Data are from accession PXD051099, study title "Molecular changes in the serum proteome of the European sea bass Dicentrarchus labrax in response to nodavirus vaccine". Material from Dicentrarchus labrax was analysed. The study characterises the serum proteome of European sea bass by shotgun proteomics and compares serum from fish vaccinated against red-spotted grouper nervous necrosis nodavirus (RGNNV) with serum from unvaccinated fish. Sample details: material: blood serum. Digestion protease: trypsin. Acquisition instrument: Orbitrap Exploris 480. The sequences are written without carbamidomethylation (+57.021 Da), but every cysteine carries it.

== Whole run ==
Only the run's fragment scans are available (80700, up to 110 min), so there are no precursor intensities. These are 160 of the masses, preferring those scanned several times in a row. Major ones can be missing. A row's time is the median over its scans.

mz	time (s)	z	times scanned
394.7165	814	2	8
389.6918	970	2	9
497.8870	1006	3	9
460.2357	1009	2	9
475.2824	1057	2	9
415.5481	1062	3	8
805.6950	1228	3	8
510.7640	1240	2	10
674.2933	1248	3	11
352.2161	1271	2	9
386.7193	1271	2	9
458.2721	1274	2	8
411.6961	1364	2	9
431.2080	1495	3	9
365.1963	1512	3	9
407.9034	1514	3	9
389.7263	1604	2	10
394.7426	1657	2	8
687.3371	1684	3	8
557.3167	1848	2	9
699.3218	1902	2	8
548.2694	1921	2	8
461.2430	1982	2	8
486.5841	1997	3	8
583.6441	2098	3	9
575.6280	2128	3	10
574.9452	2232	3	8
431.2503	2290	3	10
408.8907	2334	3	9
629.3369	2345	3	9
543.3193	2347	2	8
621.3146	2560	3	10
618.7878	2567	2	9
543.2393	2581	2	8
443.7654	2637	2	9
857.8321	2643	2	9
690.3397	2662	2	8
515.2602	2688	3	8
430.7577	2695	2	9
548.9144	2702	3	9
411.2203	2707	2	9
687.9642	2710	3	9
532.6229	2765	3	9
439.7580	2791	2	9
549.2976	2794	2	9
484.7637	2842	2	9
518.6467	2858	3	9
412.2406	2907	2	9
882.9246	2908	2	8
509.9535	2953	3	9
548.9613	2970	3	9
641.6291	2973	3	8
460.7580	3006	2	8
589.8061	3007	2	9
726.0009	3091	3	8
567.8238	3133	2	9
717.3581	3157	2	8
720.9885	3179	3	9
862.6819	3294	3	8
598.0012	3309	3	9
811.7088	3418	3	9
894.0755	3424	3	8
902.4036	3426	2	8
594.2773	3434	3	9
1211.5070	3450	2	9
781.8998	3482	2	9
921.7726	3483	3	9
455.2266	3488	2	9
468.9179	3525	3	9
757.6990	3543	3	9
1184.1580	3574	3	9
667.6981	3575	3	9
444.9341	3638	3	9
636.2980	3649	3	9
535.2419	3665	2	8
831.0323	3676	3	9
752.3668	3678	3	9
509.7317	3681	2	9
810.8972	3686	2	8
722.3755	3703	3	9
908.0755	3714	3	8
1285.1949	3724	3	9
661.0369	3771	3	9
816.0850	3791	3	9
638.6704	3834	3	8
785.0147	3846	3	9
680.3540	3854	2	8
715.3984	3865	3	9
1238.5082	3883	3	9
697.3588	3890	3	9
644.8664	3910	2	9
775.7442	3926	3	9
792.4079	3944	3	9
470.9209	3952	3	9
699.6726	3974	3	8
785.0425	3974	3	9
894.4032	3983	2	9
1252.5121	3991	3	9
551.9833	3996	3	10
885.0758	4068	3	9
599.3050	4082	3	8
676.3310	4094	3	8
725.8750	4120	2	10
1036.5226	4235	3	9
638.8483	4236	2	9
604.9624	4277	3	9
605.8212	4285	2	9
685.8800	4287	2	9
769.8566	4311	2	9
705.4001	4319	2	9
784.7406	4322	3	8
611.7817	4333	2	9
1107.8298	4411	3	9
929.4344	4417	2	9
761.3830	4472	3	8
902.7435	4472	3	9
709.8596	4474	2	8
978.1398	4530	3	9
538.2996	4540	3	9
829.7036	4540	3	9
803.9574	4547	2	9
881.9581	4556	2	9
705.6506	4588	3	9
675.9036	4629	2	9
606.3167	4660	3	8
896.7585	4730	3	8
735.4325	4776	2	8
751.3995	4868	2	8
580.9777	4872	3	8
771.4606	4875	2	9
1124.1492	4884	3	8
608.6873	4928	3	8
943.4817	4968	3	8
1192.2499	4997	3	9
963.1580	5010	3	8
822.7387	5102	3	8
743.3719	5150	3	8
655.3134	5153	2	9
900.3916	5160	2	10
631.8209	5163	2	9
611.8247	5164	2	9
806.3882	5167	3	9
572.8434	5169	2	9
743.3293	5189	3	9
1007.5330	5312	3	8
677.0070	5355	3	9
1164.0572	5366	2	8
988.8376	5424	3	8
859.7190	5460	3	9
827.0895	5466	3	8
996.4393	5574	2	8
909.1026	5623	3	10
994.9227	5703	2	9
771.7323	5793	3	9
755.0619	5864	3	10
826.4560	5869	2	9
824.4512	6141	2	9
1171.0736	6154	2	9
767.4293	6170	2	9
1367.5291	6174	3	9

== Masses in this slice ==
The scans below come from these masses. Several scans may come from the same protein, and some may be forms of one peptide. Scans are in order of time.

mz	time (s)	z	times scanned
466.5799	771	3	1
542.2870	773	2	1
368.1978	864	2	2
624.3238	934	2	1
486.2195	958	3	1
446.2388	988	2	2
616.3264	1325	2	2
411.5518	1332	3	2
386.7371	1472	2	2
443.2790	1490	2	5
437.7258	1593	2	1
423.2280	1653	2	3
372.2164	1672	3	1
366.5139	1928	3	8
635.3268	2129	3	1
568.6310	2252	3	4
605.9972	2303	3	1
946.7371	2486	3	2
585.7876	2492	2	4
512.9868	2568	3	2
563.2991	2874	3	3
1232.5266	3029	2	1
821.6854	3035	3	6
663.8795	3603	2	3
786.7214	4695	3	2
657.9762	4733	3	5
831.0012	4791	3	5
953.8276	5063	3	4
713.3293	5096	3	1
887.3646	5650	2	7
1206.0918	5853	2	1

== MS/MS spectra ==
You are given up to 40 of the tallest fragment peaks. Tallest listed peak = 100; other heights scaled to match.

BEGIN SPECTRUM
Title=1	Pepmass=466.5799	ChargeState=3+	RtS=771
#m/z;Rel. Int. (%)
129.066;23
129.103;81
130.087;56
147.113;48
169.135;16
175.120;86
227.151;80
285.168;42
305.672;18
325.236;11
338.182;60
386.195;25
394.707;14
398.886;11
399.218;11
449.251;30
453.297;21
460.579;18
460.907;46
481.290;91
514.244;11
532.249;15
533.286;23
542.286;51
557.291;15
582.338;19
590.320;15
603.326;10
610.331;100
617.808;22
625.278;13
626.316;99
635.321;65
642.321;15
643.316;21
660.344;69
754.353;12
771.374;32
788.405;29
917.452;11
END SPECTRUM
Candidate: GARPVEQGNRADK (confident)
From: Fibrinogen C-terminal domain-containing protein (fga, A0A8C4DM08)
Fragment ions: 147.113 y1 +K, 603.326 y5, 660.344 y6 +G, 788.405 y7 +Q, 394.707 y7++, 917.452 y8 +E, 557.291 y10++ +PV, 129.066 b2 +GA, 285.168 b3 +R, 481.290 b5 +PV, 610.331 b6 +E, 305.672 b6++, 533.286 b10++, 626.316 b12++ +AD, 129.103 y1-H2O, 130.087 y1-NH3, 643.316 y6-NH3, 771.374 y7-NH3, 386.195 y7-NH3++, 617.808 b12-NH3++, 453.297 a5, 582.338 a6, 460.579 p-H2O+++, 460.907 p-NH3+++

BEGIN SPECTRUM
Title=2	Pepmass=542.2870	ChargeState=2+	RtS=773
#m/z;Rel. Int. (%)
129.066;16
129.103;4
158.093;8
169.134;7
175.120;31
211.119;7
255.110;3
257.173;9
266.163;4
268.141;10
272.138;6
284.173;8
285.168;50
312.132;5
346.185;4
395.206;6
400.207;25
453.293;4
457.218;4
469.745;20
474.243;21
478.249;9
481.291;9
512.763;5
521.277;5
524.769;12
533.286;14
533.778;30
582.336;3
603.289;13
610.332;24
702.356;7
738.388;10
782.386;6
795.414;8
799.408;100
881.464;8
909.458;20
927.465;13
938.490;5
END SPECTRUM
Compared with scan 1, the neutral mass is about 314.16 Da lighter. Recurring here: scan 1's b2, b3, b5 and b6. Shifted by that mass, divided by the ion's charge: scan 1's y6 to 346.185 (y3 here), y7 to 474.243 (y4 here), y8 to 603.289 (y5 here), y10++ to 400.207 (y7++ here).
Candidate: GARPVEQGNR (confident)
From: Fibrinogen C-terminal domain-containing protein (fga, A0A8C4DM08)
Fragment ions: 175.120 y1 +R, 346.185 y3 +GN, 474.243 y4 +Q, 603.289 y5 +E, 702.356 y6 +V, 799.408 y7 +P, 400.207 y7++, 129.066 b2 +GA, 285.168 b3 +R, 481.291 b5 +PV, 610.332 b6 +E, 738.388 b7 +Q, 795.414 b8 +G, 909.458 b9 +N, 158.093 y1-NH3, 272.138 y2-NH3, 457.218 y4-NH3, 782.386 y7-NH3, 938.490 y8-NH3, 469.745 y8-NH3++, 268.141 b3-NH3, 257.173 a3, 453.293 a5, 582.336 a6, 881.464 a9, 533.286 p-H2O++, 533.778 p-NH3++

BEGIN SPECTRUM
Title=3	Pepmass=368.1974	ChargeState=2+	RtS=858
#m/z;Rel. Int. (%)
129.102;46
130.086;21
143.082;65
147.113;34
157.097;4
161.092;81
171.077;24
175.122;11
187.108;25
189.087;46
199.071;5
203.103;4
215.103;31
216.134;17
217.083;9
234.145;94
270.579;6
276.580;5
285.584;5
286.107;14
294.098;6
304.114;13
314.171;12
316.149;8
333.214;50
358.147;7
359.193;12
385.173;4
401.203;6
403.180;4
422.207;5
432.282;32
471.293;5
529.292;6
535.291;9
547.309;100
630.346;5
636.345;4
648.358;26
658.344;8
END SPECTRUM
Candidate: STDVVSK (confident)
From: Fibrinogen C-terminal domain-containing protein (fga, A0A8C4DM08)
Fragment ions: 147.113 y1 +K, 234.145 y2 +S, 333.214 y3 +V, 432.282 y4 +V, 547.309 y5 +D, 648.358 y6 +T, 189.087 b2 +ST, 304.114 b3 +D, 403.180 b4 +V, 129.102 y1-H2O, 130.086 y1-NH3, 216.134 y2-H2O, 630.346 y6-H2O, 171.077 b2-H2O, 286.107 b3-H2O, 385.173 b4-H2O, 161.092 a2, 359.193 p-H2O++, 187.108 internal-VS, 199.071 internal-TD-H2O, 215.103 internal-DV, 217.083 internal-TD, 314.171 internal-DVV, 316.149 internal-TDV, 401.203 internal-DVVS

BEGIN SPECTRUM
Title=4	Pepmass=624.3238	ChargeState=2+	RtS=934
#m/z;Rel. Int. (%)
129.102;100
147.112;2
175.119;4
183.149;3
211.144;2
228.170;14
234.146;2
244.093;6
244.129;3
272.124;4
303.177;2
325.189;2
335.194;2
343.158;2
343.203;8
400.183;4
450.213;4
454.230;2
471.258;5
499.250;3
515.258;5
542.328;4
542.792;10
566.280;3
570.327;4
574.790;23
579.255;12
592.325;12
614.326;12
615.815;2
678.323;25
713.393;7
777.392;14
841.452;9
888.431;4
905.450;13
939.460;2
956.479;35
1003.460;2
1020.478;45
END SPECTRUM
Candidate: VKDQVVEM(ox)QR (confident)
From: Fibrinogen C-terminal domain-containing protein (fga, A0A8C4DM08)
Fragment ions: 175.119 y1 +R, 303.177 y2 +Q, 450.213 y3 +M(ox), 579.255 y4 +E, 678.323 y5 +V, 777.392 y6 +V, 905.450 y7 +Q, 1020.478 y8 +D, 574.790 y9++ +K, 228.170 b2 +VK, 471.258 b4 +DQ, 570.327 b5 +V, 515.258 y4-CH4SO, 614.326 y5-CH4SO, 713.393 y6-CH4SO, 841.452 y7-CH4SO, 888.431 y7-NH3, 956.479 y8-CH4SO, 1003.460 y8-NH3, 542.792 y9-CH4SO++, 566.280 y9-NH3++, 211.144 b2-NH3, 325.189 b3-H2O, 454.230 b4-NH3, 542.328 a5, 592.325 p-CH4SO++, 615.815 p-NH3++, 244.093 internal-DQ, 244.129 internal-KD, 343.158 internal-DQV

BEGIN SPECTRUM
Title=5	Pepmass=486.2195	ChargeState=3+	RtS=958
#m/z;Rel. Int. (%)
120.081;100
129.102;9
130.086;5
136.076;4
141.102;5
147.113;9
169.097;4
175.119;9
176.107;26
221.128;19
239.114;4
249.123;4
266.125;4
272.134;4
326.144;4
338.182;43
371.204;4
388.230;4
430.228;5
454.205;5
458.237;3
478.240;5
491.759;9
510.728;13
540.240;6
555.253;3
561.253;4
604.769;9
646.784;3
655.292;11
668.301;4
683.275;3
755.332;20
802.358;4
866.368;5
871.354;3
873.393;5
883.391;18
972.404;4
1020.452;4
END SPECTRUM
Candidate: FTSTHQSQSDYR (confident)
From: Ig-like domain-containing protein (A0A8P4K4Q5)
Fragment ions: 175.119 y1 +R, 338.182 y2 +Y, 540.240 y4 +SD, 668.301 y5 +Q, 755.332 y6 +S, 883.391 y7 +Q, 1020.452 y8 +H, 510.728 y8++, 561.253 y9++ +T, 604.769 y10++ +S, 655.292 y11++ +T, 249.123 b2 +FT, 326.144 y5-NH3++, 866.368 y7-NH3, 646.784 y11-NH3++, 221.128 a2, 239.114 internal-TH, 266.125 internal-HQ, 454.205 internal-STHQ, 120.081 imm F, 136.076 imm Y

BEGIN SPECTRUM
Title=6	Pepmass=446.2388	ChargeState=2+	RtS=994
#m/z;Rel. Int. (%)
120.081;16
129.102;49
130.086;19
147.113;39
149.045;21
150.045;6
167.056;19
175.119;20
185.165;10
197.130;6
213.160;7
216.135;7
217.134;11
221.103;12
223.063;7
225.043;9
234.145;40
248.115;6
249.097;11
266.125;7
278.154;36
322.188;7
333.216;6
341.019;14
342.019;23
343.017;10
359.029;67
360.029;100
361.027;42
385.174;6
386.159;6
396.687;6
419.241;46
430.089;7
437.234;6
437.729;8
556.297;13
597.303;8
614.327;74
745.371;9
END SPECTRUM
Candidate: QRITDMK (leaning)
From: Fibrinogen C-terminal domain-containing protein (fga, A0A8C4DM08), if the peptide is right
Fragment ions: 147.113 y1 +K, 278.154 y2 +M, 614.327 b5, 745.371 b6 +M, 129.102 y1-H2O, 130.086 y1-NH3, 597.303 b5-NH3, 437.234 p-H2O++, 437.729 p-NH3++

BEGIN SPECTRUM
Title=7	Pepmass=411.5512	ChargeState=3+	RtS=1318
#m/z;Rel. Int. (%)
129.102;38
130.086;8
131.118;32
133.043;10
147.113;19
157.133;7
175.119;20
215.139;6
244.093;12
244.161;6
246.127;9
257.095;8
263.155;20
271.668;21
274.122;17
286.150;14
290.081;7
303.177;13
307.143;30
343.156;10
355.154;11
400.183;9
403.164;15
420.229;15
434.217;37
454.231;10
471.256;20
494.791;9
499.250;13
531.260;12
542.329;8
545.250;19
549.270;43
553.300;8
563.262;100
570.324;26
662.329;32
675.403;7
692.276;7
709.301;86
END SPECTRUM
Candidate: VKDQVVEMQR with an M+1 precursor (fairly confident)
From: Fibrinogen C-terminal domain-containing protein (fga, A0A8C4DM08)
Fragment ions: 175.119 y1 +R, 303.177 y2 +Q, 434.217 y3 +M, 563.262 y4 +E, 662.329 y5 +V, 471.256 b4, 570.324 b5 +V, 286.150 y2-NH3, 545.250 y4-H2O, 454.231 b4-NH3, 553.300 b5-NH3, 542.329 a5

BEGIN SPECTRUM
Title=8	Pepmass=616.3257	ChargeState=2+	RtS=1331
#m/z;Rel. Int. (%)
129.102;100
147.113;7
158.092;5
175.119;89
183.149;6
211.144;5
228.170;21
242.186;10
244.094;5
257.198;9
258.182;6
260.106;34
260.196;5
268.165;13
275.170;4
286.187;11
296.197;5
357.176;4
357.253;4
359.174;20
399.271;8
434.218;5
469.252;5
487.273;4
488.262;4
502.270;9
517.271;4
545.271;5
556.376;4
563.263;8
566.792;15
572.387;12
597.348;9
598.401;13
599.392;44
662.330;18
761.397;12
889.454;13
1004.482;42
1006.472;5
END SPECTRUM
Compared with scan 4, the neutral mass is about 16.00 Da lighter. Recurring here: scan 4's b2 and y1. Moved by the same mass: that scan's y3 to 434.218, y4 to 563.263, y5 to 662.330, y6 to 761.397, y7 to 889.454.
Candidate: VKDQVVEMQR (confident)
From: Fibrinogen C-terminal domain-containing protein (fga, A0A8C4DM08)
Fragment ions: 175.119 y1 +R, 434.218 y3 +MQ, 563.263 y4 +E, 662.330 y5 +V, 761.397 y6 +V, 889.454 y7 +Q, 1004.482 y8 +D, 566.792 y9++ +K, 228.170 b2 +VK, 158.092 y1-NH3, 211.144 b2-NH3

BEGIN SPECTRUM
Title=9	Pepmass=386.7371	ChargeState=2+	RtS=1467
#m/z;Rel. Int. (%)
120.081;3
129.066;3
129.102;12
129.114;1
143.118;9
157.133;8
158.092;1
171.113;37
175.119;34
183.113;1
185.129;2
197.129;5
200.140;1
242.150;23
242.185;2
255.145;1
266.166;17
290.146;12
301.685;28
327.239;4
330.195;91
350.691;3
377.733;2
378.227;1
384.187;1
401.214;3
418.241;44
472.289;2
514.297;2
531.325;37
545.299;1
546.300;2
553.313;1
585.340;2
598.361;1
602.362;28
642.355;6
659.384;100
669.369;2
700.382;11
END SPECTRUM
Candidate: LGALKDR (confident)
From: Fibrinogen C-terminal domain-containing protein (fga, A0A8C4DM08)
Fragment ions: 175.119 y1 +R, 290.146 y2 +D, 418.241 y3 +K, 531.325 y4 +L, 266.166 y4++, 602.362 y5 +A, 301.685 y5++, 659.384 y6 +G, 330.195 y6++, 171.113 b2 +LG, 242.150 b3 +A, 598.361 b6 +LKD, 158.092 y1-NH3, 401.214 y3-NH3, 514.297 y4-NH3, 585.340 y5-NH3, 642.355 y6-NH3, 143.118 a2, 377.733 p-H2O++, 378.227 p-NH3++, 129.066 internal-GA, 157.133 internal-AL-CO, 185.129 internal-AL, 242.185 internal-LK, 129.114 imm R

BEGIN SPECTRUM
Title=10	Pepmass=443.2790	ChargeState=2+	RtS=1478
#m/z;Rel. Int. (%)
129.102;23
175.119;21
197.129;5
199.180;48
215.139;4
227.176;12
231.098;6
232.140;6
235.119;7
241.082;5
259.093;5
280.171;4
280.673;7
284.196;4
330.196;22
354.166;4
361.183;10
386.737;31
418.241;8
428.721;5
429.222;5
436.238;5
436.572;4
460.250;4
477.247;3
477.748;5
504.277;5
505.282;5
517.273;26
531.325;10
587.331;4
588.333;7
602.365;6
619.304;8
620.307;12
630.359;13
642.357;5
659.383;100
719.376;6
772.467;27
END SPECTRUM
Relative to scan 9, this peptide measures about 113.08 Da heavier. The peaks in common include that scan's y1, y3, y4, y5, y6 and y6++. Moved by the same mass: that scan's b2 to 284.196 (b3 here).
Candidate: ILGALKDR (confident)
From: Fibrinogen C-terminal domain-containing protein (fga, A0A8C4DM08)
Fragment ions: 175.119 y1 +R, 418.241 y3 +KD, 531.325 y4 +L, 602.365 y5 +A, 659.383 y6 +G, 330.196 y6++, 772.467 y7 +L, 386.737 y7++, 227.176 b2 +IL, 284.196 b3 +G, 642.357 y6-NH3, 199.180 a2

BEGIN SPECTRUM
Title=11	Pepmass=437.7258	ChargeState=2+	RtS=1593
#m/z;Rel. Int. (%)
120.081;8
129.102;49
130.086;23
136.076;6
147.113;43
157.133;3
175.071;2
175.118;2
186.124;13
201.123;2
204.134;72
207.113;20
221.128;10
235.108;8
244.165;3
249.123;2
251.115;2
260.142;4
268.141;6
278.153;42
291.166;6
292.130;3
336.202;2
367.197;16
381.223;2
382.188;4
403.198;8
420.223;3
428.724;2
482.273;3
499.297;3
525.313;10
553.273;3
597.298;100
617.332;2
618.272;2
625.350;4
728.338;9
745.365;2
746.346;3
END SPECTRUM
Candidate: (pyro)-QRITDMK (confident)
From: Fibrinogen C-terminal domain-containing protein (fga, A0A8C4DM08)
Fragment ions: 147.113 y1 +K, 278.153 y2 +M, 268.141 b2 +(pyro)-QR, 381.223 b3 +I, 482.273 b4 +T, 597.298 b5 +D, 728.338 b6 +M, 129.102 y1-H2O, 130.086 y1-NH3, 260.142 y2-H2O, 251.115 b2-NH3, 428.724 p-H2O++

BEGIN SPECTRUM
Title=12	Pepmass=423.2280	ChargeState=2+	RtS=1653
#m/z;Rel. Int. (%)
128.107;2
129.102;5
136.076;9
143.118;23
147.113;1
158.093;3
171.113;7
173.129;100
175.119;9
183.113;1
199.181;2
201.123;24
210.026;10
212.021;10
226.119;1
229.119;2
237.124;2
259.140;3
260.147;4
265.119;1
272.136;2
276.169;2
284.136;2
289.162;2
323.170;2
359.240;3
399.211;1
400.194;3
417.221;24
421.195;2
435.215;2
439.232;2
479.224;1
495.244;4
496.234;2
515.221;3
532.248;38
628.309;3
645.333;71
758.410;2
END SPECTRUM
Candidate: SLLDQNR (confident)
From: Fibrinogen C-terminal domain-containing protein (fga, A0A8C4DM08)
Fragment ions: 175.119 y1 +R, 289.162 y2 +N, 417.221 y3 +Q, 532.248 y4 +D, 645.333 y5 +L, 323.170 y5++, 758.410 y6 +L, 201.123 b2 +SL, 158.093 y1-NH3, 272.136 y2-NH3, 399.211 y3-H2O, 400.194 y3-NH3, 515.221 y4-NH3, 628.309 y5-NH3, 183.113 b2-H2O, 173.129 a2, 229.119 internal-LD

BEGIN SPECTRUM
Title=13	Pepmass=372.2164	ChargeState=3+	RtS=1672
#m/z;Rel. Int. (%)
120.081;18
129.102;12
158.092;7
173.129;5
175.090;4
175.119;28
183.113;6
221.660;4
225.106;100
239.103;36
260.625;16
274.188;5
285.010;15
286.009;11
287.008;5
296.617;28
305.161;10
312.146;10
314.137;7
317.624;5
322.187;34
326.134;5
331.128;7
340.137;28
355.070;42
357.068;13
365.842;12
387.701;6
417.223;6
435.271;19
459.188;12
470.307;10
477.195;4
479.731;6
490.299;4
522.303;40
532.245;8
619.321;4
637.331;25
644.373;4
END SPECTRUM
Against scan 12, the neutral mass is about 269.19 Da heavier. Shared peaks include that scan's y1, y3 and y4. Moved by the same mass: scan 12's b2 to 470.307 (b4 here).
Candidate: IRSLLDQNR (fairly confident)
From: Fibrinogen C-terminal domain-containing protein (fga, A0A8C4DM08)
Fragment ions: 175.119 y1 +R, 417.223 y3 +QN, 532.245 y4 +D, 470.307 b4, 158.092 y1-NH3

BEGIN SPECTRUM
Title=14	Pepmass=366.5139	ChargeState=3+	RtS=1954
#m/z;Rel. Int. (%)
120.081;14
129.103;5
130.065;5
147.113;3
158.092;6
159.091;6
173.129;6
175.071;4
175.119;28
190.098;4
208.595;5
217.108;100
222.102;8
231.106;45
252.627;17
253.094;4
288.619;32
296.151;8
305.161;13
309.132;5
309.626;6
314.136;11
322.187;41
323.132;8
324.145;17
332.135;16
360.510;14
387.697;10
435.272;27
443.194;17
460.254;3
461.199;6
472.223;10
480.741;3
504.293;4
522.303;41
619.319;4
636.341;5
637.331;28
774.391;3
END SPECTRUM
Candidate: M(ox)ALDESLFR (fairly confident) or M(ox)ALEDSLFR (doubtful)
These differ by one swap of neighbours.
From: Poly(A) binding protein, nuclear 1 (A0A8P4KMJ0)
Fragment ions under the best match: 175.119 y1 +R, 322.187 y2 +F, 435.272 y3 +L, 522.303 y4 +S, 158.092 y1-NH3, 305.161 y2-NH3, 504.293 y4-H2O, 360.510 p-H2O+++, 120.081 imm F

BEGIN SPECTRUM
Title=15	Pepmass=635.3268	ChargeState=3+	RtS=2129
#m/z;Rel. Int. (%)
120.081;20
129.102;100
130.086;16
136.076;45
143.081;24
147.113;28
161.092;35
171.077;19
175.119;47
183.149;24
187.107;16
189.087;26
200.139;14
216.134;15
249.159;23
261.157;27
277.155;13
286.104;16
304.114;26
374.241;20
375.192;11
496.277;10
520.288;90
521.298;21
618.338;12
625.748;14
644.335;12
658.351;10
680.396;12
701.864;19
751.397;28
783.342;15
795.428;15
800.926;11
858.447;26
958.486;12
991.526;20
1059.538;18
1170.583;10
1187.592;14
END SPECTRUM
Compared with scan 3, this peptide measures about 1168.58 Da heavier. Shared peaks include scan 3's b2, b3 and y1.
Candidate: STDVVSKQTYDYLKEK (confident)
From: Fibrinogen C-terminal domain-containing protein (fga, A0A8C4DM08)
Fragment ions: 147.113 y1 +K, 680.396 y5, 795.428 y6 +D, 958.486 y7 +Y, 1059.538 y8 +T, 1187.592 y9 +Q, 658.351 y10++ +K, 701.864 y11++ +S, 751.397 y12++ +V, 800.926 y13++ +V, 858.447 y14++ +D, 189.087 b2 +ST, 304.114 b3 +D, 129.102 y1-H2O, 130.086 y1-NH3, 171.077 b2-H2O, 286.104 b3-H2O, 161.092 a2, 187.107 internal-VS, 216.134 internal-SK, 249.159 internal-YL-CO, 277.155 internal-YL, 136.076 imm Y

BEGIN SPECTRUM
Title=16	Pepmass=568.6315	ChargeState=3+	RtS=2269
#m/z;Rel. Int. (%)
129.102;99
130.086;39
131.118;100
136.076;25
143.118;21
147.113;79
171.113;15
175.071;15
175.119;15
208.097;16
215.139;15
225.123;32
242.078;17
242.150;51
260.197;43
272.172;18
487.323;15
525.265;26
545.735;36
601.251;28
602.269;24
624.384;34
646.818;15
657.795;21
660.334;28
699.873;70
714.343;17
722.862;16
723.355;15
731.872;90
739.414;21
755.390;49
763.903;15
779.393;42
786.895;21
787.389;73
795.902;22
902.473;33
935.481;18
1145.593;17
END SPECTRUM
Candidate: IQGLM(ox)DKYDHNLLK (confident)
From: Fibrinogen C-terminal domain-containing protein (fga, A0A8C4DM08)
Fragment ions: 147.113 y1 +K, 260.197 y2 +L, 487.323 y4 +NL, 624.384 y5 +H, 739.414 y6 +D, 902.473 y7 +Y, 1145.593 y9 +DK, 646.818 y10++ +M(ox), 731.872 y12++ +GL, 795.902 y13++ +Q, 242.150 b2 +IQ, 779.393 b13++, 129.102 y1-H2O, 130.086 y1-NH3, 699.873 y12-CH4SO++, 723.355 y12-NH3++, 763.903 y13-CH4SO++, 786.895 y13-H2O++, 787.389 y13-NH3++, 225.123 b2-NH3, 657.795 b11-NH3++, 143.118 internal-GL-CO, 171.113 internal-GL, 136.076 imm Y

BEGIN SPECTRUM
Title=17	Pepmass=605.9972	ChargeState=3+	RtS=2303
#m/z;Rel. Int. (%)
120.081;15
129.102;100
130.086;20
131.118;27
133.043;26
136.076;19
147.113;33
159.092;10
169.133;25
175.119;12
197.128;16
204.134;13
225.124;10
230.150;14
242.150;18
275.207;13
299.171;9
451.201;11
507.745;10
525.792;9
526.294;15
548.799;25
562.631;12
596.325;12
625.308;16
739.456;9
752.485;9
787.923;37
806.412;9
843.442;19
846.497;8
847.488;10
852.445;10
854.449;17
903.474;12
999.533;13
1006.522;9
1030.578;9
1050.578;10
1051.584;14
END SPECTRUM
Compared with scan 16, this peptide measures about 112.10 Da heavier. Recurring here: scan 16's b2 and y1. Shifted by that mass, divided by the ion's charge: that scan's y12++ to 787.923 (y13++ here).
Candidate: IQGLMDKYDHNLLKK (fairly confident)
From: Fibrinogen C-terminal domain-containing protein (fga, A0A8C4DM08)
Fragment ions: 147.113 y1 +K, 275.207 y2 +K, 752.485 y6, 1030.578 y8 +YD, 787.923 y13++, 242.150 b2 +IQ, 299.171 b3 +G, 129.102 y1-H2O, 130.086 y1-NH3, 843.442 y14-NH3++, 225.124 b2-NH3, 136.076 imm Y

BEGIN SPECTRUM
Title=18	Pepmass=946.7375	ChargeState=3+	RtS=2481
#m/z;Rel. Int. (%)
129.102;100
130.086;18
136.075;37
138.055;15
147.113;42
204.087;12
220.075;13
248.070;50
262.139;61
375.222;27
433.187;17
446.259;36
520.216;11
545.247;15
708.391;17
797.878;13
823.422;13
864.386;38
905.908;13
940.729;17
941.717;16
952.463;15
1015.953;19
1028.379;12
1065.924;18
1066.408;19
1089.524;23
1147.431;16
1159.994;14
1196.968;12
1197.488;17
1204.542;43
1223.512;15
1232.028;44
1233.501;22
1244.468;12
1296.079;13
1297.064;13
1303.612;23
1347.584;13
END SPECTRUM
Candidate: SCKGSCQGYSEYQVDHEDYVALDK (confident)
From: Fibrinogen C-terminal domain-containing protein (fga, A0A8C4DM08)
Fragment ions: 147.113 y1 +K, 262.139 y2 +D, 375.222 y3 +L, 446.259 y4 +A, 708.391 y6 +YV, 823.422 y7 +D, 952.463 y8 +E, 1089.524 y9 +H, 1204.542 y10 +D, 1303.612 y11 +V, 797.878 y13++ +YQ, 905.908 y15++ +SE, 1015.953 y17++ +GY, 1159.994 y19++ +CQ, 1232.028 y21++ +GS, 1296.079 y22++ +K, 864.386 y22+++, 248.070 b2 +SC, 433.187 b4 +KG, 520.216 b5 +S, 1028.379 b9, 1244.468 b11 +SE, 1065.924 b18++, 1147.431 b19++ +Y, 1196.968 b20++ +V, 129.102 y1-H2O, 130.086 y1-NH3, 220.075 a2, 940.729 p-H2O+++, 136.075 imm Y

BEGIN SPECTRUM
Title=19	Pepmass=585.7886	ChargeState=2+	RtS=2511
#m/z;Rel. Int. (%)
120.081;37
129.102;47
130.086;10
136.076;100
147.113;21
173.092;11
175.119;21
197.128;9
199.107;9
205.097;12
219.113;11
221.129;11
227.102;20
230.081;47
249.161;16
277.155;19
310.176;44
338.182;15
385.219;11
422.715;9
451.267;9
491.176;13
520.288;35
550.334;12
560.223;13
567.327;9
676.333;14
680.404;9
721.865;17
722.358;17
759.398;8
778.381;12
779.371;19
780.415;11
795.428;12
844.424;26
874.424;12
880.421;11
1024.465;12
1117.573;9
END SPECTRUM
Compared with scan 15, this peptide measures about 733.40 Da lighter. Shared peaks include that scan's y1, y5 and y6.
Candidate: (pyro)-QTYDYLKEK (fairly confident)
From: Fibrinogen C-terminal domain-containing protein (fga, A0A8C4DM08)
Fragment ions: 147.113 y1 +K, 680.404 y5, 795.428 y6 +D, 491.176 b4, 1024.465 b8, 129.102 y1-H2O, 130.086 y1-NH3, 136.076 imm Y

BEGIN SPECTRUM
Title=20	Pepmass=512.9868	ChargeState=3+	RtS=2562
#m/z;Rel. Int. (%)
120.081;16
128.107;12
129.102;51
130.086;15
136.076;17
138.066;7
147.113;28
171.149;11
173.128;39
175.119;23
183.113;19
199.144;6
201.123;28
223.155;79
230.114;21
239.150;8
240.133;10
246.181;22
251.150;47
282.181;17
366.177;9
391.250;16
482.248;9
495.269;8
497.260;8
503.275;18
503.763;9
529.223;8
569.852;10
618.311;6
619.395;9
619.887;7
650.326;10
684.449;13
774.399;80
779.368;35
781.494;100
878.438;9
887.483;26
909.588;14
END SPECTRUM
Candidate: VTVVTQKPPVVTLR (confident)
From: Ig-like domain-containing protein (A0A8P4K4Q5)
Fragment ions: 175.119 y1 +R, 781.494 y7, 391.250 y7++, 909.588 y8 +K, 569.852 y10++ +TQ, 201.123 b2 +VT, 183.113 b2-H2O, 282.181 b3-H2O, 173.128 a2

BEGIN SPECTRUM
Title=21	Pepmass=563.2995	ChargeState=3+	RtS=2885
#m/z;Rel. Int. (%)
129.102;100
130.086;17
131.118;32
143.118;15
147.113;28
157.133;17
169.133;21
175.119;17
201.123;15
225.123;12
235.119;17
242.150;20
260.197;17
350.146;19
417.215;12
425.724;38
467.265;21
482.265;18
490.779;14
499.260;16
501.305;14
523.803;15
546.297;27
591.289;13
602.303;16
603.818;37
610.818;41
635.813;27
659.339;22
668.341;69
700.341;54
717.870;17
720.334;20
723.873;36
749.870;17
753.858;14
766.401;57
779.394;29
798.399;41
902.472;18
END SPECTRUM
Compared with scan 16, the neutral mass is about 16.00 Da lighter. Recurring here: that scan's b2, y1, y2 and y7. Moved by the same mass, divided by the ion's charge: that scan's y12++ to 723.873.
Candidate: IQGLMDKYDHNLLK (fairly confident)
From: Fibrinogen C-terminal domain-containing protein (fga, A0A8C4DM08)
Fragment ions: 147.113 y1 +K, 260.197 y2 +L, 902.472 y7, 723.873 y12++, 242.150 b2 +IQ, 129.102 y1-H2O, 130.086 y1-NH3, 779.394 y13-NH3++, 225.123 b2-NH3

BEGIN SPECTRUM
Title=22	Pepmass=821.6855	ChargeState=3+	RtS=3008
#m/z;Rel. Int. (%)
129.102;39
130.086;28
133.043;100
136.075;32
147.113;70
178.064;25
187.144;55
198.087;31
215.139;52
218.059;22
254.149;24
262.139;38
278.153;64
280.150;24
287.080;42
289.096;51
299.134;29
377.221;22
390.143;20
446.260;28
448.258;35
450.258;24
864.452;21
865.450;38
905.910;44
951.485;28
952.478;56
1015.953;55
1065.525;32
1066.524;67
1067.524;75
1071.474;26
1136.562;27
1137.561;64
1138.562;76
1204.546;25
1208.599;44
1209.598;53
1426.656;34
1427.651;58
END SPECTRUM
Compared with scan 18, this peptide measures about 375.16 Da lighter. Shared peaks include that scan's y1, y2, y4, y10, y15++ and y17++.
Candidate: GSCQGYSEYQVDHEDYVALDK (fairly confident)
From: Fibrinogen C-terminal domain-containing protein (fga, A0A8C4DM08)
Fragment ions: 147.113 y1 +K, 262.139 y2 +D, 446.260 y4 +AL, 1204.546 y10, 905.910 y15++, 1015.953 y17++ +GY, 129.102 y1-H2O, 130.086 y1-NH3, 1071.474 y18-NH3++, 287.080 b3-H2O, 133.043 imm C(cam), 136.075 imm Y

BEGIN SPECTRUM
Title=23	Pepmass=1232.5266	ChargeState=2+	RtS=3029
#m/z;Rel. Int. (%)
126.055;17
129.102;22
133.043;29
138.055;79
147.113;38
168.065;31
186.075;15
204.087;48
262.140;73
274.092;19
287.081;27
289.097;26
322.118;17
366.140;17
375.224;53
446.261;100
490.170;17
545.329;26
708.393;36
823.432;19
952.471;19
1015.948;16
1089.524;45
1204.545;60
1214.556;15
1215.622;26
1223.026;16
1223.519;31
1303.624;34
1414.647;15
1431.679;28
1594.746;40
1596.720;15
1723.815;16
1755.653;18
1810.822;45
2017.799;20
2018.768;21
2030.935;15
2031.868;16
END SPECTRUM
Candidate: GSCQGYSEYQVDHEDYVALDK with an M+1 precursor (confident)
From: Fibrinogen C-terminal domain-containing protein (fga, A0A8C4DM08)
Fragment ions: 147.113 y1 +K, 262.140 y2 +D, 375.224 y3 +L, 446.261 y4 +A, 545.329 y5 +V, 708.393 y6 +Y, 823.432 y7 +D, 952.471 y8 +E, 1089.524 y9 +H, 1204.545 y10 +D, 1303.624 y11 +V, 1431.679 y12 +Q, 1594.746 y13 +Y, 1723.815 y14 +E, 1810.822 y15 +S, 2030.935 y17 +GY, 1015.948 y17++, 490.170 b5, 1755.653 b15, 2017.799 b17 +YV, 129.102 y1-H2O, 1414.647 y12-NH3, 287.081 b3-H2O, 1223.026 p-H2O++, 1223.519 p-NH3++, 289.097 internal-CQ, 133.043 imm C(cam)

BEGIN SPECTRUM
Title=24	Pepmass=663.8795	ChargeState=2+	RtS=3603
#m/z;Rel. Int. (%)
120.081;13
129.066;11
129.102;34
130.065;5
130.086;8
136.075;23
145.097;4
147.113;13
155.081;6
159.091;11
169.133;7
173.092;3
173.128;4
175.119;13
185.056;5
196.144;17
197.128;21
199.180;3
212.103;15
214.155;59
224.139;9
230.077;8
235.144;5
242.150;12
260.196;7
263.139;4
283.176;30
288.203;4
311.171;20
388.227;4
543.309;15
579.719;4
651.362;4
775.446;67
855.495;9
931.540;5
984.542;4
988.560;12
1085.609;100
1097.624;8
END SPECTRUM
Candidate: QIPGGVPQYVLR (confident)
From: Ig-like domain-containing protein (A0A8P4K4Q5)
Fragment ions: 175.119 y1 +R, 288.203 y2 +L, 775.446 y6, 388.227 y6++, 931.540 y8 +GV, 988.560 y9 +G, 1085.609 y10 +P, 543.309 y10++, 242.150 b2 +QI, 224.139 b2-H2O, 214.155 a2, 155.081 internal-PG, 169.133 internal-VP-CO, 197.128 internal-VP, 212.103 internal-PGG, 235.144 internal-YV-CO, 263.139 internal-YV, 311.171 internal-PGGV, 136.075 imm Y

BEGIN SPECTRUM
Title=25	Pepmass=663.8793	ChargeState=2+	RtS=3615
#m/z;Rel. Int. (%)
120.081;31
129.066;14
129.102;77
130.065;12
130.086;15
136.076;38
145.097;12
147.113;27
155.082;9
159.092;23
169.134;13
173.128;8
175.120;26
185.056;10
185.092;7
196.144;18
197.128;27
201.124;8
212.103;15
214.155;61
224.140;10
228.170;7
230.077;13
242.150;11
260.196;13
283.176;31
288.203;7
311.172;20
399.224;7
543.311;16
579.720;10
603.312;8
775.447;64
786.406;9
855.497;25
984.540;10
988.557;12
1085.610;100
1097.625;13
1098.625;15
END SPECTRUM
The same precursor as scan 24 and at about the same time. The peaks in common include that scan's b2, y1, y2, y6, y9, y10 and y10++.
Candidate: QIPGGVPQYVLR (fairly confident)
From: Ig-like domain-containing protein (A0A8P4K4Q5)
Fragment ions: 175.120 y1 +R, 288.203 y2 +L, 775.447 y6, 988.557 y9 +GGV, 1085.610 y10 +P, 543.311 y10++, 242.150 b2 +QI, 224.140 b2-H2O, 214.155 a2, 155.082 internal-PG, 169.134 internal-VP-CO, 197.128 internal-VP, 212.103 internal-PGG, 311.172 internal-PGGV, 136.076 imm Y

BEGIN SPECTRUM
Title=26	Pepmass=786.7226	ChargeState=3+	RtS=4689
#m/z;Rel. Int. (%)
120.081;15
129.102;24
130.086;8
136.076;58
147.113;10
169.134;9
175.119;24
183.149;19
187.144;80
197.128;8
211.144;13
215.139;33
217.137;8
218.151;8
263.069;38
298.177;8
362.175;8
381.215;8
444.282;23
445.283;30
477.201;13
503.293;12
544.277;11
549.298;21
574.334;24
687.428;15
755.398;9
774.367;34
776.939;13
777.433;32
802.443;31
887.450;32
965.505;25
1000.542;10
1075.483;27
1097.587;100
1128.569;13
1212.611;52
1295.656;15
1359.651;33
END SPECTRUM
Candidate: EKLIVDAGSDN(deam)SYYDLAQSLR (tentative) or EKLIVDAGSDNSYYDLAQSLR with an M+1 precursor (doubtful)
The 1 Da shift has two readings: isotope or deamidation.
From: Fibrinogen C-terminal domain-containing protein (fga, A0A8C4DM08), if the peptide is right
Fragment ions under the best match: 175.119 y1 +R, 503.293 y4 +QSL, 574.334 y5 +A, 802.443 y7 +DL, 965.505 y8 +Y, 1128.569 y9 +Y, 136.076 imm Y

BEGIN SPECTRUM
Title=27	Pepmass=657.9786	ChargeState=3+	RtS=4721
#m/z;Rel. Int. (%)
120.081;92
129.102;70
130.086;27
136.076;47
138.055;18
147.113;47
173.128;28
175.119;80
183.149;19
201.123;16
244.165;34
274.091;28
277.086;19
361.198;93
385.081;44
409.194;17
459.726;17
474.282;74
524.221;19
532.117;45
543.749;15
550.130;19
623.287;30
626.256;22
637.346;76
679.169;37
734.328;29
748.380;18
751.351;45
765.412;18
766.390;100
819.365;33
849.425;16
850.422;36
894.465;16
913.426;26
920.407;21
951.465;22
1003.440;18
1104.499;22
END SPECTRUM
Candidate: YARTQFTSPWTENNEK (leaning)
From: AP-3 complex subunit beta (ap3b1a, A0A8C4IEA9), if the peptide is right
Fragment ions: 147.113 y1 +K, 734.328 y6, 920.407 y7 +W, 1104.499 y9 +SP, 913.426 b15++, 129.102 y1-H2O, 130.086 y1-NH3, 543.749 y9-H2O++, 850.422 b7-H2O, 120.081 imm F, 136.076 imm Y

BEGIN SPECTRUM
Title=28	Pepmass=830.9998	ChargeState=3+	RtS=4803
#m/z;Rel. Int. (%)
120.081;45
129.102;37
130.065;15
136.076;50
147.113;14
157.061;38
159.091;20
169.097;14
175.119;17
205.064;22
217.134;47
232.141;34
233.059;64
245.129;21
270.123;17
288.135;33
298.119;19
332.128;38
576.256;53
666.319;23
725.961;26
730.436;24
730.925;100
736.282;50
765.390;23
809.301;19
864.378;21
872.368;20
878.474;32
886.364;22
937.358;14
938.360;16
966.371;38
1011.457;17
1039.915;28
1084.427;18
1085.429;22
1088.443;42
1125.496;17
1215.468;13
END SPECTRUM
Candidate: EWPFCTDDEWNFKCPSGCR (confident)
From: Fibrinogen C-terminal domain-containing protein (fga, A0A8C4DM08)
Fragment ions: 175.119 y1 +R, 576.256 y5, 736.282 y6 +C, 864.378 y7 +K, 1011.457 y8 +F, 1125.496 y9 +N, 886.364 y14++, 966.371 y15++ +C, 1039.915 y16++ +F, 1088.443 y17++ +P, 725.961 y17+++, 298.119 b2-H2O, 288.135 a2, 120.081 imm F, 159.091 imm W

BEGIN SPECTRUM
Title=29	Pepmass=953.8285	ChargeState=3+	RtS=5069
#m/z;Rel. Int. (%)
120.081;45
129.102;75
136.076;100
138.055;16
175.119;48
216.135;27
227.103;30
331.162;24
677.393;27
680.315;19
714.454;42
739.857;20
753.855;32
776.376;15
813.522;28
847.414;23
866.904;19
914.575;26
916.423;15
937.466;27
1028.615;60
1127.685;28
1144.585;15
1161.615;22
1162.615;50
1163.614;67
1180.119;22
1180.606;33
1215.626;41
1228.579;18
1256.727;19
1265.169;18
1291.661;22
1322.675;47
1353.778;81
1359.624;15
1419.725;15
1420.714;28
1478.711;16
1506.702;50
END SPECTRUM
Candidate: SKDVAAQQREDMFPEVNTVALILER (confident)
From: Fibrinogen C-terminal domain-containing protein (fga, A0A8C4DM08)
Fragment ions: 175.119 y1 +R, 714.454 y6, 813.522 y7 +V, 914.575 y8 +T, 1028.615 y9 +N, 1127.685 y10 +V, 1256.727 y11 +E, 1353.778 y12 +P, 677.393 y12++, 1144.585 y19++, 1180.119 y20++ +A, 1215.626 y21++ +A, 1265.169 y22++ +V, 1322.675 y23++ +D, 216.135 b2 +SK, 331.162 b3 +D, 1228.579 b11, 1359.624 b12 +M, 680.315 b12++, 1506.702 b13 +F, 753.855 b13++, 866.904 b15++ +PE, 1478.711 a13, 227.103 internal-PE, 120.081 imm F

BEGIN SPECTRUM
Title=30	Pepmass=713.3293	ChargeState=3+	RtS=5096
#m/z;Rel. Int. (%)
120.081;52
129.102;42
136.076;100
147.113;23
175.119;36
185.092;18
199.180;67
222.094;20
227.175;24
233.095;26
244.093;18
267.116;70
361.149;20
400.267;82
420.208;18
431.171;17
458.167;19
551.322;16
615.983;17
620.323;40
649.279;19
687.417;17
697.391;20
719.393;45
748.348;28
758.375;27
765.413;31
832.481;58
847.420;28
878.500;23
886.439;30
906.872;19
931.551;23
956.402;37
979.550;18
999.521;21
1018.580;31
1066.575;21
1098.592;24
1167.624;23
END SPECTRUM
Candidate: LIVDAGSDNSYYDLAQSLR + a calcium ion in place of two protons (+37.947 Da) (site open) (doubtful)
From: Fibrinogen C-terminal domain-containing protein (fga, A0A8C4DM08), if the peptide is right
Fragment ions: 175.119 y1 +R, 687.417 y6, 906.872 y16++, 956.402 y17++ +V, 227.175 b2 +LI, 551.322 b6-H2O, 199.180 a2, 244.093 internal-DAG, 136.076 imm Y

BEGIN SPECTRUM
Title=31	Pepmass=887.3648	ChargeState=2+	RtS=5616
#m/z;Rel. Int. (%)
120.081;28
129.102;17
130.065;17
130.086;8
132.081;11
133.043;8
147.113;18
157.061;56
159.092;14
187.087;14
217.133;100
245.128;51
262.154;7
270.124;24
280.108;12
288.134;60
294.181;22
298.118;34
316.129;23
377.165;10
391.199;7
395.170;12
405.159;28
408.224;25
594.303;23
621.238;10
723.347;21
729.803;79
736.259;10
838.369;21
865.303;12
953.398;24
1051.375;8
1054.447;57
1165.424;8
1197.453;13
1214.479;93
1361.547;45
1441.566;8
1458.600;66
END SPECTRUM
Compared with scan 28, this peptide measures about 717.26 Da lighter. Moved by the same mass, divided by the ion's charge: that scan's y7 to 147.113 (y1 here), y9 to 408.224 (y3 here), y17++ to 729.803 (y11++ here).
Candidate: EWPFCTDDEWNFK (confident)
From: Fibrinogen C-terminal domain-containing protein (fga, A0A8C4DM08)
Fragment ions: 147.113 y1 +K, 294.181 y2 +F, 408.224 y3 +N, 594.303 y4 +W, 723.347 y5 +E, 838.369 y6 +D, 953.398 y7 +D, 1054.447 y8 +T, 1214.479 y9 +C, 1361.547 y10 +F, 1458.600 y11 +P, 729.803 y11++, 316.129 b2 +EW, 1051.375 b8, 129.102 y1-H2O, 130.086 y1-NH3, 391.199 y3-NH3, 1197.453 y9-NH3, 1441.566 y11-NH3, 298.118 b2-H2O, 395.170 b3-H2O, 288.134 a2, 217.133 internal-PF-CO, 245.128 internal-PF, 405.159 internal-PFC, 736.259 internal-PFCTDD, 120.081 imm F, 133.043 imm C(cam), 159.092 imm W

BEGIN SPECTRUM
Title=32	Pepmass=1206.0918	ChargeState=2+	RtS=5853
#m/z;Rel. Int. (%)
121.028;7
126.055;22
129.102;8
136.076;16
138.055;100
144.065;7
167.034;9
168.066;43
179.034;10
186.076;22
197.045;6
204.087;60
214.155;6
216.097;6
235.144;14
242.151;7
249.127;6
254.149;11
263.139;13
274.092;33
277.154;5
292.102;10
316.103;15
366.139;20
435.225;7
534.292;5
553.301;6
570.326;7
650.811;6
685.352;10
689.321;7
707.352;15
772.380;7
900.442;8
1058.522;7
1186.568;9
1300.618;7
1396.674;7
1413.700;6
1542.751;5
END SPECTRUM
Candidate: QISQLDSQSAQNIESVGTLYVM (confident)
From: Fibrinogen C-terminal domain-containing protein (fga, A0A8C4DM08)
Fragment ions: 249.127 y2 +VM, 242.151 b2 +QI, 570.326 b5 +SQL, 685.352 b6 +D, 772.380 b7 +S, 900.442 b8 +Q, 1058.522 b10 +SA, 1186.568 b11 +Q, 1300.618 b12 +N, 1413.700 b13 +I, 1542.751 b14 +E, 553.301 b5-NH3, 1396.674 b13-NH3, 214.155 a2, 136.076 imm Y

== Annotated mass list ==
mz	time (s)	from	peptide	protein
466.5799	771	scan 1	GARPVEQGNRADK	fga
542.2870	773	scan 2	GARPVEQGNR	fga
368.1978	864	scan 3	STDVVSK	fga
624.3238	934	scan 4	VKDQVVEM(ox)QR	fga
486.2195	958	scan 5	FTSTHQSQSDYR	Ig-like domain-containing protein (A0A8P4K4Q5)
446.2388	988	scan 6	QRITDMK (uncertain)	fga, if the peptide is right
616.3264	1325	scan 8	VKDQVVEMQR	fga
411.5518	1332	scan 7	VKDQVVEMQR with an M+1 precursor	fga
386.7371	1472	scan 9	LGALKDR	fga
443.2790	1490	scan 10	ILGALKDR	fga
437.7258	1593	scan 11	(pyro)-QRITDMK	fga
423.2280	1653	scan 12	SLLDQNR	fga
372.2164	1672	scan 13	IRSLLDQNR	fga
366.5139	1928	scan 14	M(ox)ALDESLFR	Poly(A) binding protein, nuclear 1 (A0A8P4KMJ0)
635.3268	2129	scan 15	STDVVSKQTYDYLKEK	fga
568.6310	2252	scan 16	IQGLM(ox)DKYDHNLLK	fga
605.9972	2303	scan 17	IQGLMDKYDHNLLKK	fga
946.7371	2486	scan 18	SCKGSCQGYSEYQVDHEDYVALDK	fga
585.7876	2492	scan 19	(pyro)-QTYDYLKEK	fga
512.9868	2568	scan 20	VTVVTQKPPVVTLR	Ig-like domain-containing protein (A0A8P4K4Q5)
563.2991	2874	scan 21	IQGLMDKYDHNLLK	fga
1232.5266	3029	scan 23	GSCQGYSEYQVDHEDYVALDK with an M+1 precursor	fga
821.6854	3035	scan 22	GSCQGYSEYQVDHEDYVALDK	fga
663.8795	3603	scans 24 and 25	QIPGGVPQYVLR	Ig-like domain-containing protein (A0A8P4K4Q5)
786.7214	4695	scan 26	EKLIVDAGSDN(deam)SYYDLAQSLR (only a guess)	fga, if the peptide is right
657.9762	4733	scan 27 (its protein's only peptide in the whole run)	YARTQFTSPWTENNEK (uncertain)	ap3b1a, if the peptide is right (rests on one peptide)
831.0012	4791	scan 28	EWPFCTDDEWNFKCPSGCR	fga
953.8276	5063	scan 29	SKDVAAQQREDMFPEVNTVALILER	fga
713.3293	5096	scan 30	LIVDAGSDNSYYDLAQSLR with a calcium ion in place of two protons (+37.947 Da); the site is not settled (only a guess)	fga, if the peptide is right
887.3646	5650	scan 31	EWPFCTDDEWNFK	fga
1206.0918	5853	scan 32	QISQLDSQSAQNIESVGTLYVM	fga

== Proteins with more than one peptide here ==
- Scans 1, 2, 3, 4, 7, 8, 9, 10, 11, 12, 13, 15, 16, 17, 18, 19, 21, 22, 23, 28, 29, 31 and 32: 19 peptides of Fibrinogen C-terminal domain-containing protein (fga, A0A8C4DM08). These scans cover residues 27-39, 45-78, 82-90, 95-110, 130-136, 145-162, 173-218 and 234-258 of its 696 residues. Scans 6, 26 and 30 may belong here too.
- Scans 5, 20, 24 and 25: 3 peptides of Ig-like domain-containing protein (A0A8P4K4Q5). These scans cover residues 4-17, 41-52 and 71-82 of its 111 residues.